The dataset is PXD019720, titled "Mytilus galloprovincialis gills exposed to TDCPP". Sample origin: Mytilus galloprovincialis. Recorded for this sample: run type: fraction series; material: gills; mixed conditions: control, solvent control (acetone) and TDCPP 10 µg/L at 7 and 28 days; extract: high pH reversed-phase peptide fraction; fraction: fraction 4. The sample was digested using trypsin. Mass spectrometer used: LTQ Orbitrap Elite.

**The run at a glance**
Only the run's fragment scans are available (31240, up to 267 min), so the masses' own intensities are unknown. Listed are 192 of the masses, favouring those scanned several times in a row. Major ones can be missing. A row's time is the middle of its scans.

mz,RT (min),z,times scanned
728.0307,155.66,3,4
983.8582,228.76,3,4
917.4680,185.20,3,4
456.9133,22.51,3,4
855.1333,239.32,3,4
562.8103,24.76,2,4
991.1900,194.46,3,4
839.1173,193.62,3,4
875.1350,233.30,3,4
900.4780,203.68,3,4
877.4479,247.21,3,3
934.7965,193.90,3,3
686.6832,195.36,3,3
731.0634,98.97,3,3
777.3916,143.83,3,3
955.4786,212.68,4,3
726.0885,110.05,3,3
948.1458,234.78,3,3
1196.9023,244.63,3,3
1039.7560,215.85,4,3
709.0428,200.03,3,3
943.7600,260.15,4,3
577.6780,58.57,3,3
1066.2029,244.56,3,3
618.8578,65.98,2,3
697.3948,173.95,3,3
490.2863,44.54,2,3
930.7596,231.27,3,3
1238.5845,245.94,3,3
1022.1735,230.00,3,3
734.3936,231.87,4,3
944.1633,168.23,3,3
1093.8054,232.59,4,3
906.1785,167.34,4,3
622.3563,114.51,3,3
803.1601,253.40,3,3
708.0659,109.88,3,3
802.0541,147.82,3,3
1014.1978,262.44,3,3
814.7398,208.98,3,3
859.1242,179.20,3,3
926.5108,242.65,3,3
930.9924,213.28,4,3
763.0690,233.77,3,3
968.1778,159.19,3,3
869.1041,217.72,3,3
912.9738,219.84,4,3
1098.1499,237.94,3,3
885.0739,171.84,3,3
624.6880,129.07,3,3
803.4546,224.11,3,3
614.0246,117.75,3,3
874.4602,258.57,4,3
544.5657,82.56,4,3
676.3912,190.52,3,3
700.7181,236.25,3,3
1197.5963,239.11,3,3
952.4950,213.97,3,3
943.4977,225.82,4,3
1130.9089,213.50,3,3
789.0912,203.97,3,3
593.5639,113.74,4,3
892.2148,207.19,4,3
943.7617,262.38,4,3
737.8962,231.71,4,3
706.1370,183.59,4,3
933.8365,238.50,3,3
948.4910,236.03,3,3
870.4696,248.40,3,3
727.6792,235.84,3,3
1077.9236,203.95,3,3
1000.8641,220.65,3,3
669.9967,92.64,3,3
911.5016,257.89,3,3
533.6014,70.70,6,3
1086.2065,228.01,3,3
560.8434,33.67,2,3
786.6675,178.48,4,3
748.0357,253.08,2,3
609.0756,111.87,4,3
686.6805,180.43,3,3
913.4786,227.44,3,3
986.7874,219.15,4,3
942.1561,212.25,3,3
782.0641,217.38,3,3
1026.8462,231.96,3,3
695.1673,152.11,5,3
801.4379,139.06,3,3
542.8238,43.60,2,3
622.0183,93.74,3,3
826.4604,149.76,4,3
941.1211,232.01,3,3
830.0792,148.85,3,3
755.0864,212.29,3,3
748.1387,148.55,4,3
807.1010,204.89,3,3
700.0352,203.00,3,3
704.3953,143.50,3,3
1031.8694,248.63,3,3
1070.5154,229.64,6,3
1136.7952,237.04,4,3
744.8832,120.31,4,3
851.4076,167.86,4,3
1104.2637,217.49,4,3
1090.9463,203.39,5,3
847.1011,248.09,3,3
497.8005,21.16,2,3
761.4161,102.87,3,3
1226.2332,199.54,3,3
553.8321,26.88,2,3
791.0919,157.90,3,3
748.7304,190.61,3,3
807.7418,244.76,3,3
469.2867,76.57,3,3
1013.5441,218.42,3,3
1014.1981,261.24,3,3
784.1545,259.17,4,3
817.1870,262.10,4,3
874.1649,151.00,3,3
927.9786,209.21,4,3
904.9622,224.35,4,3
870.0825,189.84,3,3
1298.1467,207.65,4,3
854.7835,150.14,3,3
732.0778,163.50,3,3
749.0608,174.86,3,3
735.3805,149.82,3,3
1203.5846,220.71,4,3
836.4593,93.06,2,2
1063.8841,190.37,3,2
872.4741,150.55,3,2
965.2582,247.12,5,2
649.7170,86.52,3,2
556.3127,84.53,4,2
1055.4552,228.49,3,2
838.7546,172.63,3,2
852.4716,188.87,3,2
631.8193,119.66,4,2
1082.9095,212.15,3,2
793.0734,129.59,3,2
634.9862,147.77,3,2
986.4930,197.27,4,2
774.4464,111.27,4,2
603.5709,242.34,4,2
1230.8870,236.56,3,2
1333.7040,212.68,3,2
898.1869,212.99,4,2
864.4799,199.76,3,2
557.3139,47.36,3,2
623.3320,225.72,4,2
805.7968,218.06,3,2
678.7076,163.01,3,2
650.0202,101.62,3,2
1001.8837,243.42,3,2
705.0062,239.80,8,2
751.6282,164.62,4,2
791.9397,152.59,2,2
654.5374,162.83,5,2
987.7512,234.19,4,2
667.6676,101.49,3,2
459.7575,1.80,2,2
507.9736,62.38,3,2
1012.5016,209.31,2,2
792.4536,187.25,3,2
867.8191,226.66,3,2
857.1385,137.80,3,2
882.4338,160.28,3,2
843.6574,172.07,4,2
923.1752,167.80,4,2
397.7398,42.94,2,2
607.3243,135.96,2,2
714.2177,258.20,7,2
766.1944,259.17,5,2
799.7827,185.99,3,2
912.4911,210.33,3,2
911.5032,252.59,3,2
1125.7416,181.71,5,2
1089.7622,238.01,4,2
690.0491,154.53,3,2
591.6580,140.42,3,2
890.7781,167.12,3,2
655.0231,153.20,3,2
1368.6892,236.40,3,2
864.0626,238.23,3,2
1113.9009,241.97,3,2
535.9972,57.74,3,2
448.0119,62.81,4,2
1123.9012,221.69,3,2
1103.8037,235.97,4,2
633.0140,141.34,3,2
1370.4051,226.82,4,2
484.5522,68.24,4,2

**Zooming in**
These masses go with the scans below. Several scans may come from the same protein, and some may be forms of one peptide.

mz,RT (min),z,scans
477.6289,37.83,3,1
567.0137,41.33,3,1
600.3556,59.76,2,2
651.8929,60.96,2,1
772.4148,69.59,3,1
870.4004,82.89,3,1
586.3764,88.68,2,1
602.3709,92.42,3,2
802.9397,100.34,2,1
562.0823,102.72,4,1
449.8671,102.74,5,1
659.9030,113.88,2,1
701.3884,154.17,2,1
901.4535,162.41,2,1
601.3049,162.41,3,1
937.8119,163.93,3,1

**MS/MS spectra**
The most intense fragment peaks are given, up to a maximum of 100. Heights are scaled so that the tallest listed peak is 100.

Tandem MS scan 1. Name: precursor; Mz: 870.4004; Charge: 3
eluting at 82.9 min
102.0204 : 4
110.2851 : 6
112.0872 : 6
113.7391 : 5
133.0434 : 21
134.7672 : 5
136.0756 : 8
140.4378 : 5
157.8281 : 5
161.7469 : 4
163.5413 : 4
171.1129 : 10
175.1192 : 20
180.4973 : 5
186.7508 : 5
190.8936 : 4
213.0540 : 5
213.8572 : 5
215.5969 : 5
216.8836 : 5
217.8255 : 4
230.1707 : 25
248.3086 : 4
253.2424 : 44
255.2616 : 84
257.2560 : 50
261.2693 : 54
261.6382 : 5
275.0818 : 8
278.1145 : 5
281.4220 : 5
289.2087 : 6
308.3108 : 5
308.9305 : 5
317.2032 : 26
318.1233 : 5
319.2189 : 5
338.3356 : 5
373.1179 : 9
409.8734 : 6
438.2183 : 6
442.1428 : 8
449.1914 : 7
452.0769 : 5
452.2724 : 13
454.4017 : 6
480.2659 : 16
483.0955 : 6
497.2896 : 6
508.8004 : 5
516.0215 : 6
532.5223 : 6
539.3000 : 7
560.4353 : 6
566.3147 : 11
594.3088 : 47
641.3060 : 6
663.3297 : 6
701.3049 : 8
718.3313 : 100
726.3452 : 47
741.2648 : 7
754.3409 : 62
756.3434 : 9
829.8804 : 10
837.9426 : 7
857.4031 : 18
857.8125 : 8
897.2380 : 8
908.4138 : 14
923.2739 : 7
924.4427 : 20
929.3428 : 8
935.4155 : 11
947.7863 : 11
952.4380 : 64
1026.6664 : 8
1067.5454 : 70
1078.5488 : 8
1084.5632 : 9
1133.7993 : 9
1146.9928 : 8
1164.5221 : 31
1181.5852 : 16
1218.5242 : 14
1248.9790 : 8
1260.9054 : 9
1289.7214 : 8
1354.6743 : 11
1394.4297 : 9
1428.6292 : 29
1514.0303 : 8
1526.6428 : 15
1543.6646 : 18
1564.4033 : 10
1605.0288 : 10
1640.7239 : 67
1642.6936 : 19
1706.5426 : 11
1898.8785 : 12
Possible identities:
  [TMT6plex]-SYNC[Carbamidomethyl]PTPDC[Carbamidomethyl]SNPLRPATGGC[Carbamidomethyl]R, 0.99
Source protein: Uncharacterized protein (MGAL_10B060048, A0A8B6ERI4)
Assigned peaks: 718.33 -> y7 | 1067.55 -> y10-NH3 | 1640.72 -> y15-NH3 | 952.44 -> b6 | 754.34 -> b4 | 594.31 -> b3 | 726.35 -> a4 | 1164.52 -> b8 | 317.20 -> b1 | 230.17 -> tag ion | 133.04 -> Imm-C(cam) | 175.12 -> y1 | 924.44 -> a6 | 857.40 -> y8-NH3 | 1543.66 -> y14-NH3 | 1181.59 -> y11-NH3 | 480.27 -> b2 | 452.27 -> a2 | 566.31 -> a3 | 935.42 -> b6-NH3 | 1084.56 -> y10 | 373.12 -> internal PDC[Carbamidomethyl] | 275.08 -> internal NC[Carbamidomethyl] | 1146.99 -> y20++ | 701.30 -> y7-NH3 | 136.08 -> Imm-Y | 449.19 -> y4 | 112.09 -> Imm-R-NH3 | 289.21 -> a1 | 318.12 -> y2-NH3 | 278.11 -> internal YN

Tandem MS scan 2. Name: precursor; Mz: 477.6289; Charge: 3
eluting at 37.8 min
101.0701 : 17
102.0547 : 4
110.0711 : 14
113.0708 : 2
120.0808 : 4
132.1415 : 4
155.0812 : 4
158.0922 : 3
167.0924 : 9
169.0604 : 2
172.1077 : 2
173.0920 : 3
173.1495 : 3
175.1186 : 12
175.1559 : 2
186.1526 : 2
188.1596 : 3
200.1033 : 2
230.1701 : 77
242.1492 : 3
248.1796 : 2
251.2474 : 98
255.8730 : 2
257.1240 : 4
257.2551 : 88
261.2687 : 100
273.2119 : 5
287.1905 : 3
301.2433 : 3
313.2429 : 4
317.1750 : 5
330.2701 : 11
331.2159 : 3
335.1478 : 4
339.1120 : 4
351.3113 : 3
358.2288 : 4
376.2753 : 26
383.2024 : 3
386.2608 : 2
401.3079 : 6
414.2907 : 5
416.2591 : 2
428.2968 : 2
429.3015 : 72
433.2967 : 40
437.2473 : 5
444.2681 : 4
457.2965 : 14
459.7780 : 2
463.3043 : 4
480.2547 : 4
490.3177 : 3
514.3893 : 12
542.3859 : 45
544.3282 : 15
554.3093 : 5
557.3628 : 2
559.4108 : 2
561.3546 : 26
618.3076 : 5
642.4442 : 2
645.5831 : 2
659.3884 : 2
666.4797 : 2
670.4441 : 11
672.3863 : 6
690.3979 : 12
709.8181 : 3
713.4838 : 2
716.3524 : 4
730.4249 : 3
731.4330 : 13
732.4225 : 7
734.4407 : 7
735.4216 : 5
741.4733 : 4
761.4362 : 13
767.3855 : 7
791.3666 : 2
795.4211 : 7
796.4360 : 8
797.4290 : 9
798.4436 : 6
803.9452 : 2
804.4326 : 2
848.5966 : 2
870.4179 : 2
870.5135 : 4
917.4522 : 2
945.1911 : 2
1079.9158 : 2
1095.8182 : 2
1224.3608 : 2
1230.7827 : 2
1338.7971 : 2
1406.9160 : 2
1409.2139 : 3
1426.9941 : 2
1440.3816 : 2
Possible identities:
  K[TMT6plex]ALQAEQGK[TMT6plex], 0.98
Source protein: Dynein light intermediate chain, axonemal (MGAL_10B056931, A0A8B6HSL7)
Assigned peaks: 230.17 -> tag ion | 429.30 -> b2 | 542.39 -> b3 | 433.30 -> y2 | 376.28 -> y1 | 561.35 -> y3 | 101.07 -> Imm-Q | 544.33 -> y3-NH3 | 761.44 -> y5 | 690.40 -> y4 | 514.39 -> a3 | 670.44 -> b4 | 330.27 -> a1 | 401.31 -> a2 | 672.39 -> y4-H2O | 102.05 -> Imm-E

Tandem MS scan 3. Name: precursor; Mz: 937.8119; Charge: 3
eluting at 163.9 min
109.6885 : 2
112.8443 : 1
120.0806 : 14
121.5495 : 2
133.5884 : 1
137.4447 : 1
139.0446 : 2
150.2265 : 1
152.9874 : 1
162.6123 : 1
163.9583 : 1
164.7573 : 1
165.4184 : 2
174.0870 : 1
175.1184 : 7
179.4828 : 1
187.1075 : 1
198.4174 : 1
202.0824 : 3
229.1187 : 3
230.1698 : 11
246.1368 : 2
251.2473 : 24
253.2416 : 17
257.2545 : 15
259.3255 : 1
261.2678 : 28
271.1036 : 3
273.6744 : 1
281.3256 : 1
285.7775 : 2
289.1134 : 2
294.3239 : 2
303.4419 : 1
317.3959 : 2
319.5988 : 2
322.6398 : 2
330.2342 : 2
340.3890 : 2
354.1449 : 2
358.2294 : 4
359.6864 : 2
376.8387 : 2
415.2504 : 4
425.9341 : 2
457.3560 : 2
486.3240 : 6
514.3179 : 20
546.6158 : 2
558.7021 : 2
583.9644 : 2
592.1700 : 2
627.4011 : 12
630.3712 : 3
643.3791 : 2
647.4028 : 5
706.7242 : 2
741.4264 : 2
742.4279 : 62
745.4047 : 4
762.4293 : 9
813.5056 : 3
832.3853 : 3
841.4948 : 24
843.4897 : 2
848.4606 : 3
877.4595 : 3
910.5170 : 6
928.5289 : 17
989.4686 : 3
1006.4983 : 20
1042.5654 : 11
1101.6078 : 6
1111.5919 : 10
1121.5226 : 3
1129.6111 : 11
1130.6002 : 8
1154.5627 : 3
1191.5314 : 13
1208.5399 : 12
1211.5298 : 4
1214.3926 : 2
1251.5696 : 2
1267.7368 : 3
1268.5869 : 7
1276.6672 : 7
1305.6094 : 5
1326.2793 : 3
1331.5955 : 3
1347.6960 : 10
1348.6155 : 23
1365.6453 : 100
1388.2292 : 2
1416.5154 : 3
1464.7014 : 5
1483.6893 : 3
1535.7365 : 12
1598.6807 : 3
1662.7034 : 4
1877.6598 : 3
Possible identities:
  [TMT6plex]-QGVLDVSNSFAVPFDEDDK[TMT6plex]DR, 0.99
Source protein: 26S proteasome regulatory subunit N8 (MGAL_10B087732, A0A8B6G4N0)
Assigned peaks: 1365.65 -> y9 | 742.43 -> b5 | 841.49 -> b6 | 1348.62 -> y9-NH3 | 1006.50 -> y6 | 514.32 -> b3 | 928.53 -> b7 | 120.08 -> Imm-F | 627.40 -> b4 | 1535.74 -> y11 | 1042.57 -> b8 | 230.17 -> tag ion | 1129.61 -> b9 | 1111.59 -> b9-H2O | 1347.70 -> b11 | 762.43 -> y4 | 175.12 -> y1 | 1268.59 -> y8 | 1276.67 -> b10 | 910.52 -> b7-H2O | 1101.61 -> a9 | 486.32 -> a3 | 1464.70 -> y10 | 647.40 -> y3 | 358.23 -> b1 | 415.25 -> b2 | 745.40 -> y4-NH3 | 229.12 -> internal LD | 1121.52 -> y7 | 813.51 -> a6 | 877.46 -> y5 | 630.37 -> y3-NH3 | 202.08 -> internal SN | 271.10 -> internal SNS-H2O | 989.47 -> y6-NH3 | 1251.57 -> y8-NH3 | 330.23 -> a1 | 289.11 -> internal SNS | 187.11 -> internal VS | 174.09 -> internal SN-CO

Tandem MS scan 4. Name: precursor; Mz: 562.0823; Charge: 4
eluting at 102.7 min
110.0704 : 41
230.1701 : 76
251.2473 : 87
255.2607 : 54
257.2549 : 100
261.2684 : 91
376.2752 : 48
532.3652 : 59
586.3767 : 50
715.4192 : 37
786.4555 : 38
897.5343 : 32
Possible identities:
  K[TMT6plex]LDEAVAAAHLDHLGVK[TMT6plex], 0.90
Source protein: Adenosylhomocysteinase (MGAL_10B091492, A0A8B6DSL8)
Assigned peaks: 230.17 -> tag ion | 532.37 -> y3 | 586.38 -> b3 | 376.28 -> y1 | 110.07 -> Imm-H | 786.46 -> b5 | 715.42 -> b4 | 897.53 -> y6

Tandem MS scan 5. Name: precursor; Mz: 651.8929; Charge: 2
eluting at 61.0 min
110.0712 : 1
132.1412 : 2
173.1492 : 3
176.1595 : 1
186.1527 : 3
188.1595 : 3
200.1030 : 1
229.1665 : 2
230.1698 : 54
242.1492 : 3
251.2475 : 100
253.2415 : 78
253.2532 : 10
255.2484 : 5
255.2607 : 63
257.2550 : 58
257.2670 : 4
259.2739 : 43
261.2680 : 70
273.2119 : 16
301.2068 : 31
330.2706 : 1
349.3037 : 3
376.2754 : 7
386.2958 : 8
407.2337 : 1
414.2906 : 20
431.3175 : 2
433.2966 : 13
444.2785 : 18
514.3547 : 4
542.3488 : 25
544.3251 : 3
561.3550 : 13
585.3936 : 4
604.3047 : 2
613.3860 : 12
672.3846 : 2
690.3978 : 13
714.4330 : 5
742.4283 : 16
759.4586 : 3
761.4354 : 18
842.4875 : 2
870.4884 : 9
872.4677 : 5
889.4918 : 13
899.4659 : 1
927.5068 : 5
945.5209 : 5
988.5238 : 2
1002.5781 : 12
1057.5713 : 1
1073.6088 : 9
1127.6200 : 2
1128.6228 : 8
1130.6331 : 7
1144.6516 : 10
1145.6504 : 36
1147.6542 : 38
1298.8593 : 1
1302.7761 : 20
Relative to scan 2, this peptide measures about 128.09 Da lighter. The peaks in common include that scan's y1, y2, y3, y4 and y5. Shifted by that mass: scan 2's b2 to 301.21 (b1 here), b3 to 414.29 (b2 here), b4 to 542.35 (b3 here).
Possible identities:
  [TMT6plex]-ALQAEQGK[TMT6plex], 0.99
Source protein: Dynein light intermediate chain, axonemal (MGAL_10B056931, A0A8B6HSL7)
Assigned peaks: 230.17 -> tag ion | 301.21 -> b1 | 542.35 -> b3 | 1302.78 -> p | 414.29 -> b2 | 761.44 -> y5 | 742.43 -> b5 | 273.21 -> a1 | 561.36 -> y3 | 433.30 -> y2 | 889.49 -> y6 | 690.40 -> y4 | 1002.58 -> y7 | 613.39 -> b4 | 870.49 -> b6 | 386.30 -> a2 | 376.28 -> y1 | 714.43 -> a5 | 872.47 -> y6-NH3 | 927.51 -> b7 | 514.35 -> a3 | 585.39 -> a4 | 544.33 -> y3-NH3 | 842.49 -> a6 | 672.38 -> y4-H2O

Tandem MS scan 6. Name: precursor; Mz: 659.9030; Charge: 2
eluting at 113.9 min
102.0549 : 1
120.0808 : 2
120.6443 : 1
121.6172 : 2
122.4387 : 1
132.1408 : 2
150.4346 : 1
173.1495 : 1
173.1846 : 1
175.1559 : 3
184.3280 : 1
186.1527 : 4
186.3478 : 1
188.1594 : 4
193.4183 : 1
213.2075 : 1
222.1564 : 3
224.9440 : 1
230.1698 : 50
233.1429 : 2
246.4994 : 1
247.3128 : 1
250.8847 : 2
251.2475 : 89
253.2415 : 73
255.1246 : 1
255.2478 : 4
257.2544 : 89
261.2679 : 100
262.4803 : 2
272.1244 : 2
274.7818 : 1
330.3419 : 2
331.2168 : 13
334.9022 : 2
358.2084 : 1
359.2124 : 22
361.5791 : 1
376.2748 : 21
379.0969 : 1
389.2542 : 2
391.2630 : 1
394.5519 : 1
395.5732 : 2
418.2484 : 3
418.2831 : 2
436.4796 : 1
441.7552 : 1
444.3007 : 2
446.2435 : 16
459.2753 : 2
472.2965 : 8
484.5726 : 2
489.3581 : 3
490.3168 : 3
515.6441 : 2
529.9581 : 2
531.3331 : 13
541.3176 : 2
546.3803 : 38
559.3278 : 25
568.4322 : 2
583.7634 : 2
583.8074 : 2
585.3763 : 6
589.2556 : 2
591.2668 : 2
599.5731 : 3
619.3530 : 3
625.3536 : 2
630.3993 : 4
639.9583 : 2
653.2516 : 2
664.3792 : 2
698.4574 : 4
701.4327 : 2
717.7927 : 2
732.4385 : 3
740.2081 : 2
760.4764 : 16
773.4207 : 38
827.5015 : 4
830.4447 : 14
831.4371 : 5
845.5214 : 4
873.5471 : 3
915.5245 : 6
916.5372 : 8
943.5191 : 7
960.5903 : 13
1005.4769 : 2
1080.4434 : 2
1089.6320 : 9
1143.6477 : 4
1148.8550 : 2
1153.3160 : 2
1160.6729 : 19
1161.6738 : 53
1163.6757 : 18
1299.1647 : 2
Possible identities:
  [TMT6plex]-ESLVDGIK[TMT6plex], 0.98
Source protein: Adenosylhomocysteinase (MGAL_10B091492, A0A8B6DSL8)
Assigned peaks: 230.17 -> tag ion | 546.38 -> y3 | 773.42 -> b5 | 559.33 -> b3 | 359.21 -> b1 | 376.27 -> y1 | 446.24 -> b2 | 760.48 -> y5 | 830.44 -> b6 | 531.33 -> a3 | 960.59 -> y7 | 331.22 -> a1 | 943.52 -> b7 | 418.25 -> a2 | 489.36 -> y2 | 272.12 -> internal VDG | 541.32 -> b3-H2O | 102.05 -> Imm-E

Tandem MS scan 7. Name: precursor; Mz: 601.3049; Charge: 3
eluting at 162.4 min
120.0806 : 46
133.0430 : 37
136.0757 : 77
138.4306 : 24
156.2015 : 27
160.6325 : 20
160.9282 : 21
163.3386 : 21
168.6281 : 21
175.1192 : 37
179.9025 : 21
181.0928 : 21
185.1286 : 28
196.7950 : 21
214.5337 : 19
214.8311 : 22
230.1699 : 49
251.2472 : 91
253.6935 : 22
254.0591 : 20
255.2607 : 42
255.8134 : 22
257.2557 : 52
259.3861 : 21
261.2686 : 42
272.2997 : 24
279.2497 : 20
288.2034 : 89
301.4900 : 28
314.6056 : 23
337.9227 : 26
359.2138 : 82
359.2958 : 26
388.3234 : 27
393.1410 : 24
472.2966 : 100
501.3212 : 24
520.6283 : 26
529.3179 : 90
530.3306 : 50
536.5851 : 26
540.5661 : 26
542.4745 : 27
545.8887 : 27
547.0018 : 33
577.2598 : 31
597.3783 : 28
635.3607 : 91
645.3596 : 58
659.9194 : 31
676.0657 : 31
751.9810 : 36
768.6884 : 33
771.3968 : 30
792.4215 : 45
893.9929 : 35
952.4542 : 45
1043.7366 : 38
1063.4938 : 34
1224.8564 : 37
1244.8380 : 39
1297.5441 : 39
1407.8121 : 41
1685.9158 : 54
Possible identities:
  [TMT6plex]-ELYSQC[Carbamidomethyl]FDELIR, 0.99
Source protein: Dynein light intermediate chain, axonemal (MGAL_10B056931, A0A8B6HSL7)
Assigned peaks: 472.30 -> b2 | 635.36 -> b3 | 288.20 -> y2 | 359.21 -> b1 | 136.08 -> Imm-Y | 645.36 -> y5 | 530.33 -> y4 | 230.17 -> tag ion | 120.08 -> Imm-F | 952.45 -> y7 | 792.42 -> y6 | 175.12 -> y1 | 133.04 -> Imm-C(cam) | 1063.49 -> y8-NH3

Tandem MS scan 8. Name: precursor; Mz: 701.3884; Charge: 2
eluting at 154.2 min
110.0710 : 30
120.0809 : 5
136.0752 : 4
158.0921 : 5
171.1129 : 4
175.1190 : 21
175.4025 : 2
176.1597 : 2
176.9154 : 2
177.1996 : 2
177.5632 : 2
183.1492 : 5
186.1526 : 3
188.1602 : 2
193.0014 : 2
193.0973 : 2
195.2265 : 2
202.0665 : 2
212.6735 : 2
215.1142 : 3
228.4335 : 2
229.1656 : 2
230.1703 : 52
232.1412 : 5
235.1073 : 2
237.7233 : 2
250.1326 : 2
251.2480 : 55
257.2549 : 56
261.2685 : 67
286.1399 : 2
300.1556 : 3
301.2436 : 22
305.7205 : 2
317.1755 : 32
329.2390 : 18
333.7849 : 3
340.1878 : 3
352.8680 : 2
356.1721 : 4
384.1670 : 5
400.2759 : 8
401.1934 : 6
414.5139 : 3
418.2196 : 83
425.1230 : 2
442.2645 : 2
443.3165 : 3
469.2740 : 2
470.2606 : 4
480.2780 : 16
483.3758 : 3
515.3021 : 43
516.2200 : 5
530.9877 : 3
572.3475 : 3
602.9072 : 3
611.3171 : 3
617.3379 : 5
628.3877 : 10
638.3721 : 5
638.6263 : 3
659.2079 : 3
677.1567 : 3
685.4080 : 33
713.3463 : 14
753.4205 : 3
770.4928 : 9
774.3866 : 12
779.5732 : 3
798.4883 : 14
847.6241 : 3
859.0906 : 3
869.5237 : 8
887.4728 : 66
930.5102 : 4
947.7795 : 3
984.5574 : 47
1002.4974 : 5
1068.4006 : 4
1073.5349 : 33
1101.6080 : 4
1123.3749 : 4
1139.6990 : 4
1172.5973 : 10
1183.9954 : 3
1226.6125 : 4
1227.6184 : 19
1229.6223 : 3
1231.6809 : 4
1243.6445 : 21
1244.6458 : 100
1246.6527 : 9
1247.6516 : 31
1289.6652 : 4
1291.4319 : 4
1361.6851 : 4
Possible identities:
  [TMT6plex]-VADIGLADWGR, 0.99
Source protein: Adenosylhomocysteinase (MGAL_10B091492, A0A8B6DSL8)
Assigned peaks: 418.22 -> y3 | 887.47 -> y8 | 230.17 -> tag ion | 984.56 -> b8 | 515.30 -> b3 | 685.41 -> b5 | 1073.53 -> y10 | 301.24 -> a1 | 175.12 -> y1 | 329.24 -> b1 | 798.49 -> b6 | 774.39 -> y7 | 628.39 -> b4 | 770.49 -> a6 | 869.52 -> b7 | 400.28 -> b2 | 401.19 -> y3-NH3 | 232.14 -> y2 | 516.22 -> y4-NH3 | 158.09 -> y1-NH3 | 1002.50 -> y9 | 300.16 -> internal ADI | 215.11 -> y2-NH3 | 286.14 -> internal DIG

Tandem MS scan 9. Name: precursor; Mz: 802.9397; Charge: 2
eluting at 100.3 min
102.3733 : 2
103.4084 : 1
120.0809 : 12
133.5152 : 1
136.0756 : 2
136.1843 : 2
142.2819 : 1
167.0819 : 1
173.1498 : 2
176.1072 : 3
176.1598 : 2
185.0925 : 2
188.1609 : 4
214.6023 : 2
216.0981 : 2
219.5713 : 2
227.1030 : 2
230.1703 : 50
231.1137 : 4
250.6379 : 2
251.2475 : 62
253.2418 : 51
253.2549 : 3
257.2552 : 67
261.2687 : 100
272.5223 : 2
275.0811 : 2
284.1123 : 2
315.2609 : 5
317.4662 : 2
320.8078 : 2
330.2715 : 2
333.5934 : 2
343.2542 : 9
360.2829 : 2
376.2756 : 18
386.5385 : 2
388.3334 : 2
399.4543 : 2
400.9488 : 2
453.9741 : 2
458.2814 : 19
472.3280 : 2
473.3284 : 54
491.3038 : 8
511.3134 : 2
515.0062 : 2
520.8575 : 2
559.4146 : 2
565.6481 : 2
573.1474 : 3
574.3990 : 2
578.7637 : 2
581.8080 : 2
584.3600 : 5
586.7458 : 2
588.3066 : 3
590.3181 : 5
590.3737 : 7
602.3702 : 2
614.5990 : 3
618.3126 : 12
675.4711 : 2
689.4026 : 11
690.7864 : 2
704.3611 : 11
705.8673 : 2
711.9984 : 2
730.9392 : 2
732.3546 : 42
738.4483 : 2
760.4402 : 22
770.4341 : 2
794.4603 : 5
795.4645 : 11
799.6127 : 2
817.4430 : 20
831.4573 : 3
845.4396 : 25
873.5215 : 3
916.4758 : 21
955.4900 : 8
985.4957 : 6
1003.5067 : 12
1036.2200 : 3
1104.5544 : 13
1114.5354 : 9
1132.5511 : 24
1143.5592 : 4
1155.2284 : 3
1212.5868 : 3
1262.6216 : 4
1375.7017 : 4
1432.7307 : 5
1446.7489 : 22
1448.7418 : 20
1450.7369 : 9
Possible identities:
  [TMT6plex]-LDC[Carbamidomethyl]NIASEPK[TMT6plex], 0.99
Source protein: RRM domain-containing protein (MGAL_10B048552, A0A8B6E7S3)
Assigned peaks: 473.33 -> y2 | 230.17 -> tag ion | 732.35 -> b4 | 845.44 -> b5 | 1132.55 -> b8 | 760.44 -> y5 | 916.48 -> b6 | 817.44 -> a5 | 458.28 -> b2 | 376.28 -> y1 | 1104.55 -> a8 | 1003.51 -> b7 | 618.31 -> b3 | 704.36 -> a4 | 689.40 -> y4 | 1114.54 -> b8-H2O | 343.25 -> b1 | 985.50 -> b7-H2O | 590.32 -> a3 | 315.26 -> a1 | 584.36 -> y3-H2O | 1262.62 -> y9 | 873.52 -> y6 | 1212.59 -> b9-NH3 | 602.37 -> y3

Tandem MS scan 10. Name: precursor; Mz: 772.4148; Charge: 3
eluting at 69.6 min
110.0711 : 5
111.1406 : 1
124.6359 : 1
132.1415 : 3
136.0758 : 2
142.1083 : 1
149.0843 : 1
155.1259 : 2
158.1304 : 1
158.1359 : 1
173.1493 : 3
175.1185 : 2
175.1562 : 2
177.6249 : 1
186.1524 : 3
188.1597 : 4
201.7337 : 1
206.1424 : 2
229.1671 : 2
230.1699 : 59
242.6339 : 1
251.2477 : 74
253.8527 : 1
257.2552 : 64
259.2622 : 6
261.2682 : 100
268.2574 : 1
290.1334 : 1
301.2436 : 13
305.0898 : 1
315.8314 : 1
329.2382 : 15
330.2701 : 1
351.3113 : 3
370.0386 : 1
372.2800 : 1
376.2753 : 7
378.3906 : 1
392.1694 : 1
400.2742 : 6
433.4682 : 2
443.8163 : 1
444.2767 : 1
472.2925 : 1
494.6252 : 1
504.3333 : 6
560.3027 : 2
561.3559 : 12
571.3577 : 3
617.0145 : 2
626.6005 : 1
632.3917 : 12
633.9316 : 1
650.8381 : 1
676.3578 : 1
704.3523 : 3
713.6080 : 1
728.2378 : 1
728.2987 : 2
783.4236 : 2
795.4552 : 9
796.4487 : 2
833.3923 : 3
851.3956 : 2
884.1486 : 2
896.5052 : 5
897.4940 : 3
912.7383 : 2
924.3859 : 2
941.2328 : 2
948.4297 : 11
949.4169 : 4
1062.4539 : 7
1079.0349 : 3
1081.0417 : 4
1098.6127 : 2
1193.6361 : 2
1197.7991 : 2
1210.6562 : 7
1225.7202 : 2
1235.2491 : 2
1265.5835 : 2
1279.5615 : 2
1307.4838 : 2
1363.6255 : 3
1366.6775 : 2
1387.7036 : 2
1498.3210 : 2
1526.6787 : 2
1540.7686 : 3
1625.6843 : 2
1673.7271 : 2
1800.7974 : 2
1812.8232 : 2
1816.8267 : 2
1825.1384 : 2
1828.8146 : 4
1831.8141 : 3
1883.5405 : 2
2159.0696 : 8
Possible identities:
  [TMT6plex]-VAC[Carbamidomethyl]GSEDNK[TMT6plex]TYAGQK[TMT6plex], 0.99
Source protein: RRM domain-containing protein (MGAL_10B048552, A0A8B6E7S3)
Assigned peaks: 230.17 -> tag ion | 329.24 -> b1 | 301.24 -> a1 | 561.36 -> y3 | 632.39 -> y4 | 948.43 -> b7 | 795.46 -> y5 | 376.28 -> y1 | 400.27 -> b2 | 504.33 -> y2 | 896.51 -> y6 | 704.35 -> b5 | 833.39 -> b6 | 560.30 -> b3 | 136.08 -> Imm-Y | 372.28 -> a2

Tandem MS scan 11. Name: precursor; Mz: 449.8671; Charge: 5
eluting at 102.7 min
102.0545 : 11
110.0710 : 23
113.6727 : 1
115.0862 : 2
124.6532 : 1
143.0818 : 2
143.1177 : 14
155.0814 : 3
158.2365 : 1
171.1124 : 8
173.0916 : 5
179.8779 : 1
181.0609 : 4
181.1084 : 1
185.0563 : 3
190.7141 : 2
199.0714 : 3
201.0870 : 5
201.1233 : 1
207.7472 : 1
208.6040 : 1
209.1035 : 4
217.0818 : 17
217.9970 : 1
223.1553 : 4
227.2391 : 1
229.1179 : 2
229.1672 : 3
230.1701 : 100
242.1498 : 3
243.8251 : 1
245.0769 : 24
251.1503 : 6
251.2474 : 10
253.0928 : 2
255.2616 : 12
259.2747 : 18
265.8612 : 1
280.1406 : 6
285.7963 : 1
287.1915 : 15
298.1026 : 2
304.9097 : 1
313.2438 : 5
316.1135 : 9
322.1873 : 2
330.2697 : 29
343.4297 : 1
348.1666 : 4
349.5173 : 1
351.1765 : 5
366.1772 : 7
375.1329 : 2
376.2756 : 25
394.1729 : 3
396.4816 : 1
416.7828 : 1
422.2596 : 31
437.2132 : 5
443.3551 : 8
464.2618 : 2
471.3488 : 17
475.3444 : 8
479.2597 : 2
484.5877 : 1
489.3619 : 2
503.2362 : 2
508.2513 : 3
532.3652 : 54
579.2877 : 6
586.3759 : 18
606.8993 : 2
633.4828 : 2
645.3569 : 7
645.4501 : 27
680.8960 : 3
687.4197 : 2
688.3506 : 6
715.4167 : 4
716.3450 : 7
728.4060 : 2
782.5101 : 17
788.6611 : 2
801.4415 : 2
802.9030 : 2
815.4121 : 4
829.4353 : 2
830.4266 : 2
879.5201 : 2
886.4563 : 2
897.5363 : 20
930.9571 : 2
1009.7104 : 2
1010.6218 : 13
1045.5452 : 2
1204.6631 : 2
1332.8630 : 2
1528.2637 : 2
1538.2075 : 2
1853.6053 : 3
Same neutral mass as scan 4, in a different charge state and at about the same time. The peaks in common include that scan's b3, b4, y1, y3 and y6.
Possible identities:
  K[TMT6plex]LDEAVAAAHLDHLGVK[TMT6plex], 0.85
  [TMT6plex]-KLDEAVAAAHLDHLGVK[TMT6plex], 0.10
The fragments leave the site open.
Source protein: Adenosylhomocysteinase (MGAL_10B091492, A0A8B6DSL8)
Assigned peaks for the leading candidate: 230.17 -> tag ion | 532.37 -> y3 | 330.27 -> a1 | 645.45 -> y4 | 376.28 -> y1 | 110.07 -> Imm-H | 897.54 -> y6 | 586.38 -> b3 | 782.51 -> y5 | 471.35 -> b2 | 1010.62 -> y7 | 102.05 -> Imm-E | 316.11 -> internal DEA | 475.34 -> y2 | 443.36 -> a2 | 366.18 -> internal HLD | 280.14 -> internal AAH | 351.18 -> internal AAAH | 437.21 -> internal AHLD | 715.42 -> b4 | 680.90 -> y11++ | 242.15 -> internal AVA | 503.24 -> internal HLDH | 879.52 -> y6-H2O | 298.10 -> internal DEA-H2O | 687.42 -> a4 | 322.19 -> internal AHL | 479.26 -> internal LDHL

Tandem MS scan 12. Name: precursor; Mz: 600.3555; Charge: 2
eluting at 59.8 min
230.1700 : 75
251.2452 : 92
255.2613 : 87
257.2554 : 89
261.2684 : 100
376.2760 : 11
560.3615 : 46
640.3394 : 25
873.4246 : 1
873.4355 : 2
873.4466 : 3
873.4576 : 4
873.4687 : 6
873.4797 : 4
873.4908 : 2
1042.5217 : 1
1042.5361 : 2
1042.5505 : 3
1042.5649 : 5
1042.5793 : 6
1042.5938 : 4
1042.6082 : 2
Possible identities:
  [TMT6plex]-PPTDPSK[TMT6plex], 0.85
  another sequence or form, 0.15
Source protein: 26S proteasome regulatory subunit N8 (MGAL_10B087732, A0A8B6G4N0)
Assigned peaks: 230.17 -> tag ion | 560.36 -> y3 | 640.34 -> b4 | 376.28 -> y1 | 873.49 -> y6

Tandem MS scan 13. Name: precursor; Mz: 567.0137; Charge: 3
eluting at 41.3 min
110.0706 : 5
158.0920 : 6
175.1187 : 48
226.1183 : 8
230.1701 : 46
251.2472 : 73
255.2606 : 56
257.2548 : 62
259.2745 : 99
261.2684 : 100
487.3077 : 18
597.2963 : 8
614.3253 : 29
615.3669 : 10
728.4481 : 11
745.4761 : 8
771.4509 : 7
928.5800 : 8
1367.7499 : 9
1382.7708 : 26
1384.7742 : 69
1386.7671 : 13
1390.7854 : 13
Possible identities:
  [TMT6plex]-KEQIK[TMT6plex]PQVDR, 0.75
  K[TMT6plex]EQIK[TMT6plex]PQVDR, 0.20
The fragments leave the site open.
Source protein: Adenosylhomocysteinase (MGAL_10B091492, A0A8B6DSL8)
Assigned peaks for the leading candidate: 175.12 -> y1 | 230.17 -> tag ion | 614.33 -> y5 | 487.31 -> b2 | 728.45 -> b4 | 615.37 -> b3 | 597.30 -> y5-NH3 | 158.09 -> y1-NH3

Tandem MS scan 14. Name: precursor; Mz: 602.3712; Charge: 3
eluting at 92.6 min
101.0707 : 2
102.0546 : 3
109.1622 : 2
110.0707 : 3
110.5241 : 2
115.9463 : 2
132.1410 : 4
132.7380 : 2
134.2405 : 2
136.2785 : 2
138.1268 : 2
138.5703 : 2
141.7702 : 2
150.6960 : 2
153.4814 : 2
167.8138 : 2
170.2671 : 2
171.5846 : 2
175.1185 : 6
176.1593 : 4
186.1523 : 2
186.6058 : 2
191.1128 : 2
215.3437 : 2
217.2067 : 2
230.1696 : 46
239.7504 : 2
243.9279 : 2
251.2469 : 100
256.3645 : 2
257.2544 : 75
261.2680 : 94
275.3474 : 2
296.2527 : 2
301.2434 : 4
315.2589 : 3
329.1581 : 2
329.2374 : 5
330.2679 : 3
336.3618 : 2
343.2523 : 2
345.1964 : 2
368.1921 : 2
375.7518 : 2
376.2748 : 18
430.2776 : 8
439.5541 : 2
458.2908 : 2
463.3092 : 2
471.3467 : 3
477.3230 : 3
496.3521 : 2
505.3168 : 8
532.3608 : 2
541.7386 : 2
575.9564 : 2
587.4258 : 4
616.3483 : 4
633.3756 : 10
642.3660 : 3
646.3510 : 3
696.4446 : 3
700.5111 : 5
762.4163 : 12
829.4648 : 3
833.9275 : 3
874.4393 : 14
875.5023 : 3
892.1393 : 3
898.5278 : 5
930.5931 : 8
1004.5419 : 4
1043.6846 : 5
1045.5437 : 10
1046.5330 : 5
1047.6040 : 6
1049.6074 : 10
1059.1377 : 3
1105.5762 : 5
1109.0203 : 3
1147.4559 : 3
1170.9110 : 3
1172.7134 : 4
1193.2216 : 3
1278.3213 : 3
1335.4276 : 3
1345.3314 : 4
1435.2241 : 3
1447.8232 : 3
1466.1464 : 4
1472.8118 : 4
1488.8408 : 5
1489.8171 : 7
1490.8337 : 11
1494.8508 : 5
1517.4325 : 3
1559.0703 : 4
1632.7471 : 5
Possible identities:
  [TMT6plex]-K[TMT6plex]ITELEQEK[TMT6plex], 0.90
Source protein: Dynein light intermediate chain, axonemal (MGAL_10B056931, A0A8B6HSL7)
Assigned peaks: 230.17 -> tag ion | 376.27 -> y1 | 762.42 -> y4 | 633.38 -> y3 | 930.59 -> b4 | 505.32 -> y2 | 700.51 -> b2 | 1043.68 -> b5 | 1172.71 -> b6 | 1004.54 -> y6 | 616.35 -> y3-NH3 | 587.43 -> b1 | 875.50 -> y5 | 102.05 -> Imm-E | 101.07 -> Imm-Q

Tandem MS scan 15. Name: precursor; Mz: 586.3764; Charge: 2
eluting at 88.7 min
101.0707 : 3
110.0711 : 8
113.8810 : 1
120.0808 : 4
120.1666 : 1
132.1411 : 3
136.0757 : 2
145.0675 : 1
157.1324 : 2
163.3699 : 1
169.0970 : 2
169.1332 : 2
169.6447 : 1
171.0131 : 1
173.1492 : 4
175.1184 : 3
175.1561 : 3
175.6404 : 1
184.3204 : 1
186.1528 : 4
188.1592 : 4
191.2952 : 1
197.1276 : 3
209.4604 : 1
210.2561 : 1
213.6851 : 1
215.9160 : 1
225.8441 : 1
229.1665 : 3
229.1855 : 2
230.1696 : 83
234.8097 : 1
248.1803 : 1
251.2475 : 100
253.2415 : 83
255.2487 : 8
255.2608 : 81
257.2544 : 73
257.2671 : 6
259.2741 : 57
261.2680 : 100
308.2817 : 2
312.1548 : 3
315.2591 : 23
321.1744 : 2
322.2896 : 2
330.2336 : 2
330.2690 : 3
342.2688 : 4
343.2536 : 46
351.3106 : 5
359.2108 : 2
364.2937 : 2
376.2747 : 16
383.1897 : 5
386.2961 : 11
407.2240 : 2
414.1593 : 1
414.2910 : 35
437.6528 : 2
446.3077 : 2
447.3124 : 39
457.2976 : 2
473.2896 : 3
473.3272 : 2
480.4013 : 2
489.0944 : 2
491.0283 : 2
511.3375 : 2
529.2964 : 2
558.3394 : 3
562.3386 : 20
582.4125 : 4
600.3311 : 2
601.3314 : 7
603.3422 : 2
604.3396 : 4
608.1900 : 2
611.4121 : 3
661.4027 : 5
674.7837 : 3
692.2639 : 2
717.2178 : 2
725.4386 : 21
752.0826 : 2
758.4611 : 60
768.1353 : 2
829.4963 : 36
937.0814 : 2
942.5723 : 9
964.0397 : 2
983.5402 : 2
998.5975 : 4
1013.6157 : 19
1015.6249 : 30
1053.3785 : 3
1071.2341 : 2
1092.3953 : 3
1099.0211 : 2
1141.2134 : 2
Possible identities:
  [TMT6plex]-LAPVDAK[TMT6plex], 0.98
Source protein: Dynein light intermediate chain, axonemal (MGAL_10B056931, A0A8B6HSL7)
Assigned peaks: 230.17 -> tag ion | 758.46 -> y5 | 343.25 -> b1 | 447.31 -> y2 | 829.50 -> y6 | 414.29 -> b2 | 315.26 -> a1 | 725.44 -> b5 | 562.34 -> y3 | 376.27 -> y1 | 386.30 -> a2 | 661.40 -> y4 | 383.19 -> internal APVD | 312.15 -> internal PVD | 511.34 -> b3

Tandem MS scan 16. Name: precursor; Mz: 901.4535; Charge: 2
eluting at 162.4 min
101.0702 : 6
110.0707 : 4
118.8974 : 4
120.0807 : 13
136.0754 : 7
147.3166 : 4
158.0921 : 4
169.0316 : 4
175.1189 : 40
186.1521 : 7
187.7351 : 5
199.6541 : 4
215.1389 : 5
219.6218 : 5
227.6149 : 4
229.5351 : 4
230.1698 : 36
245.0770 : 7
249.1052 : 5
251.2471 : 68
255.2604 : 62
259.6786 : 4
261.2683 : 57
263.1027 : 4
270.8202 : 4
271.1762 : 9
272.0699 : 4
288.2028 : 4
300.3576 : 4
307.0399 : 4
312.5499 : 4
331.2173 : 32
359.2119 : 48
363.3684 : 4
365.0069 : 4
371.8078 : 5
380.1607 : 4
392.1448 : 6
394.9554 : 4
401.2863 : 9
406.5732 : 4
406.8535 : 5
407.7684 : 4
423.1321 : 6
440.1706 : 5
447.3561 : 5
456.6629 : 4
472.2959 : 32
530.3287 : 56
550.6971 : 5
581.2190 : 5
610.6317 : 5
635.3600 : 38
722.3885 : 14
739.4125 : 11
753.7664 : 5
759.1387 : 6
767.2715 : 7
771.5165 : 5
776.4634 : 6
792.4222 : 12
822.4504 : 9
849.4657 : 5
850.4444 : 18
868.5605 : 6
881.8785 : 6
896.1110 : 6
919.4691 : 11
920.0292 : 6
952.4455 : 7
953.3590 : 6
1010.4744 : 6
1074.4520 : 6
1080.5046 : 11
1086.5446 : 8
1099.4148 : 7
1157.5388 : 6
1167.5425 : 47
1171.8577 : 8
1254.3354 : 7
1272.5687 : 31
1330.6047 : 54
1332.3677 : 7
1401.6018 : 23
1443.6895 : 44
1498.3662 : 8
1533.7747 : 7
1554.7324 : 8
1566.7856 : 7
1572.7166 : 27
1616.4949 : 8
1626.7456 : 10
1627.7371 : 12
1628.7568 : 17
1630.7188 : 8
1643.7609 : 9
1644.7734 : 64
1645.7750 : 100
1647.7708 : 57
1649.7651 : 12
The same neutral mass as scan 7, at another charge and at about the same time. The peaks in common include scan 7's b1, b2, b3, y1, y2, y4, y6 and y7.
Possible identities:
  [TMT6plex]-ELYSQC[Carbamidomethyl]FDELIR, 0.99
Source protein: Dynein light intermediate chain, axonemal (MGAL_10B056931, A0A8B6HSL7)
Assigned peaks: 530.33 -> y4 | 1330.60 -> y10 | 359.21 -> b1 | 1167.54 -> y9 | 1443.69 -> y11 | 175.12 -> y1 | 635.36 -> b3 | 230.17 -> tag ion | 331.22 -> a1 | 472.30 -> b2 | 1272.57 -> b8 | 1401.60 -> b9 | 850.44 -> b5 | 722.39 -> b4 | 120.08 -> Imm-F | 792.42 -> y6 | 1080.50 -> y8 | 822.45 -> a5 | 271.18 -> y2-NH3 | 401.29 -> y3 | 952.45 -> y7 | 136.08 -> Imm-Y | 423.13 -> internal C[Carbamidomethyl]FD | 1157.54 -> b7 | 1010.47 -> b6 | 392.14 -> internal FDE | 101.07 -> Imm-Q | 158.09 -> y1-NH3 | 288.20 -> y2

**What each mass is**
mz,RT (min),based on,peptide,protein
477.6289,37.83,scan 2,K[TMT6plex]ALQAEQGK[TMT6plex],"Dynein light intermediate chain, axonemal (A0A8B6HSL7)"
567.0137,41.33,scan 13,[TMT6plex]-KEQIK[TMT6plex]PQVDR (site uncertain),Adenosylhomocysteinase (A0A8B6DSL8)
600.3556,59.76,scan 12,[TMT6plex]-PPTDPSK[TMT6plex],26S proteasome regulatory subunit N8 (A0A8B6G4N0)
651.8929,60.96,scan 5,[TMT6plex]-ALQAEQGK[TMT6plex],"Dynein light intermediate chain, axonemal (A0A8B6HSL7)"
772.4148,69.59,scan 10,[TMT6plex]-VAC[Carbamidomethyl]GSEDNK[TMT6plex]TYAGQK[TMT6plex],RRM domain-containing protein (A0A8B6E7S3)
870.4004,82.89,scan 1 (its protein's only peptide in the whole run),[TMT6plex]-SYNC[Carbamidomethyl]PTPDC[Carbamidomethyl]SNPLRPATGGC[Carbamidomethyl]R,Uncharacterized protein (A0A8B6ERI4) (rests on one peptide)
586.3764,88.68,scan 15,[TMT6plex]-LAPVDAK[TMT6plex],"Dynein light intermediate chain, axonemal (A0A8B6HSL7)"
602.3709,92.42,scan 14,[TMT6plex]-K[TMT6plex]ITELEQEK[TMT6plex],"Dynein light intermediate chain, axonemal (A0A8B6HSL7)"
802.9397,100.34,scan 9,[TMT6plex]-LDC[Carbamidomethyl]NIASEPK[TMT6plex],RRM domain-containing protein (A0A8B6E7S3)
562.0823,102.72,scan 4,K[TMT6plex]LDEAVAAAHLDHLGVK[TMT6plex],Adenosylhomocysteinase (A0A8B6DSL8)
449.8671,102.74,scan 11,K[TMT6plex]LDEAVAAAHLDHLGVK[TMT6plex] (site uncertain),Adenosylhomocysteinase (A0A8B6DSL8)
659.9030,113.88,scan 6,[TMT6plex]-ESLVDGIK[TMT6plex],Adenosylhomocysteinase (A0A8B6DSL8)
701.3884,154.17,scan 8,[TMT6plex]-VADIGLADWGR,Adenosylhomocysteinase (A0A8B6DSL8)
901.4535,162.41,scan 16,[TMT6plex]-ELYSQC[Carbamidomethyl]FDELIR,"Dynein light intermediate chain, axonemal (A0A8B6HSL7)"
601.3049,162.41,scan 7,[TMT6plex]-ELYSQC[Carbamidomethyl]FDELIR,"Dynein light intermediate chain, axonemal (A0A8B6HSL7)"
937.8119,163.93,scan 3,[TMT6plex]-QGVLDVSNSFAVPFDEDDK[TMT6plex]DR,26S proteasome regulatory subunit N8 (A0A8B6G4N0)

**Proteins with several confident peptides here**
- Scans 2, 5, 7, 14, 15 and 16: 5 peptides of Dynein light intermediate chain, axonemal (MGAL_10B056931, A0A8B6HSL7). These scans cover residues 53-59, 125-136, 177-185 and 191-199 of its 258 residues.
- Scans 3 and 12: 2 peptides of 26S proteasome regulatory subunit N8 (MGAL_10B087732, A0A8B6G4N0). These scans cover residues 2-8 and 48-68 of its 131 residues.
- Scans 4, 6, 8, 11 and 13: 4 peptides of Adenosylhomocysteinase (MGAL_10B091492, A0A8B6DSL8). These scans cover residues 9-19, 198-205, 319-328 and 390-406 of its 433 residues.
- Scans 9 and 10: 2 peptides of RRM domain-containing protein (MGAL_10B048552, A0A8B6E7S3). These scans cover residues 119-143 of its 379 residues.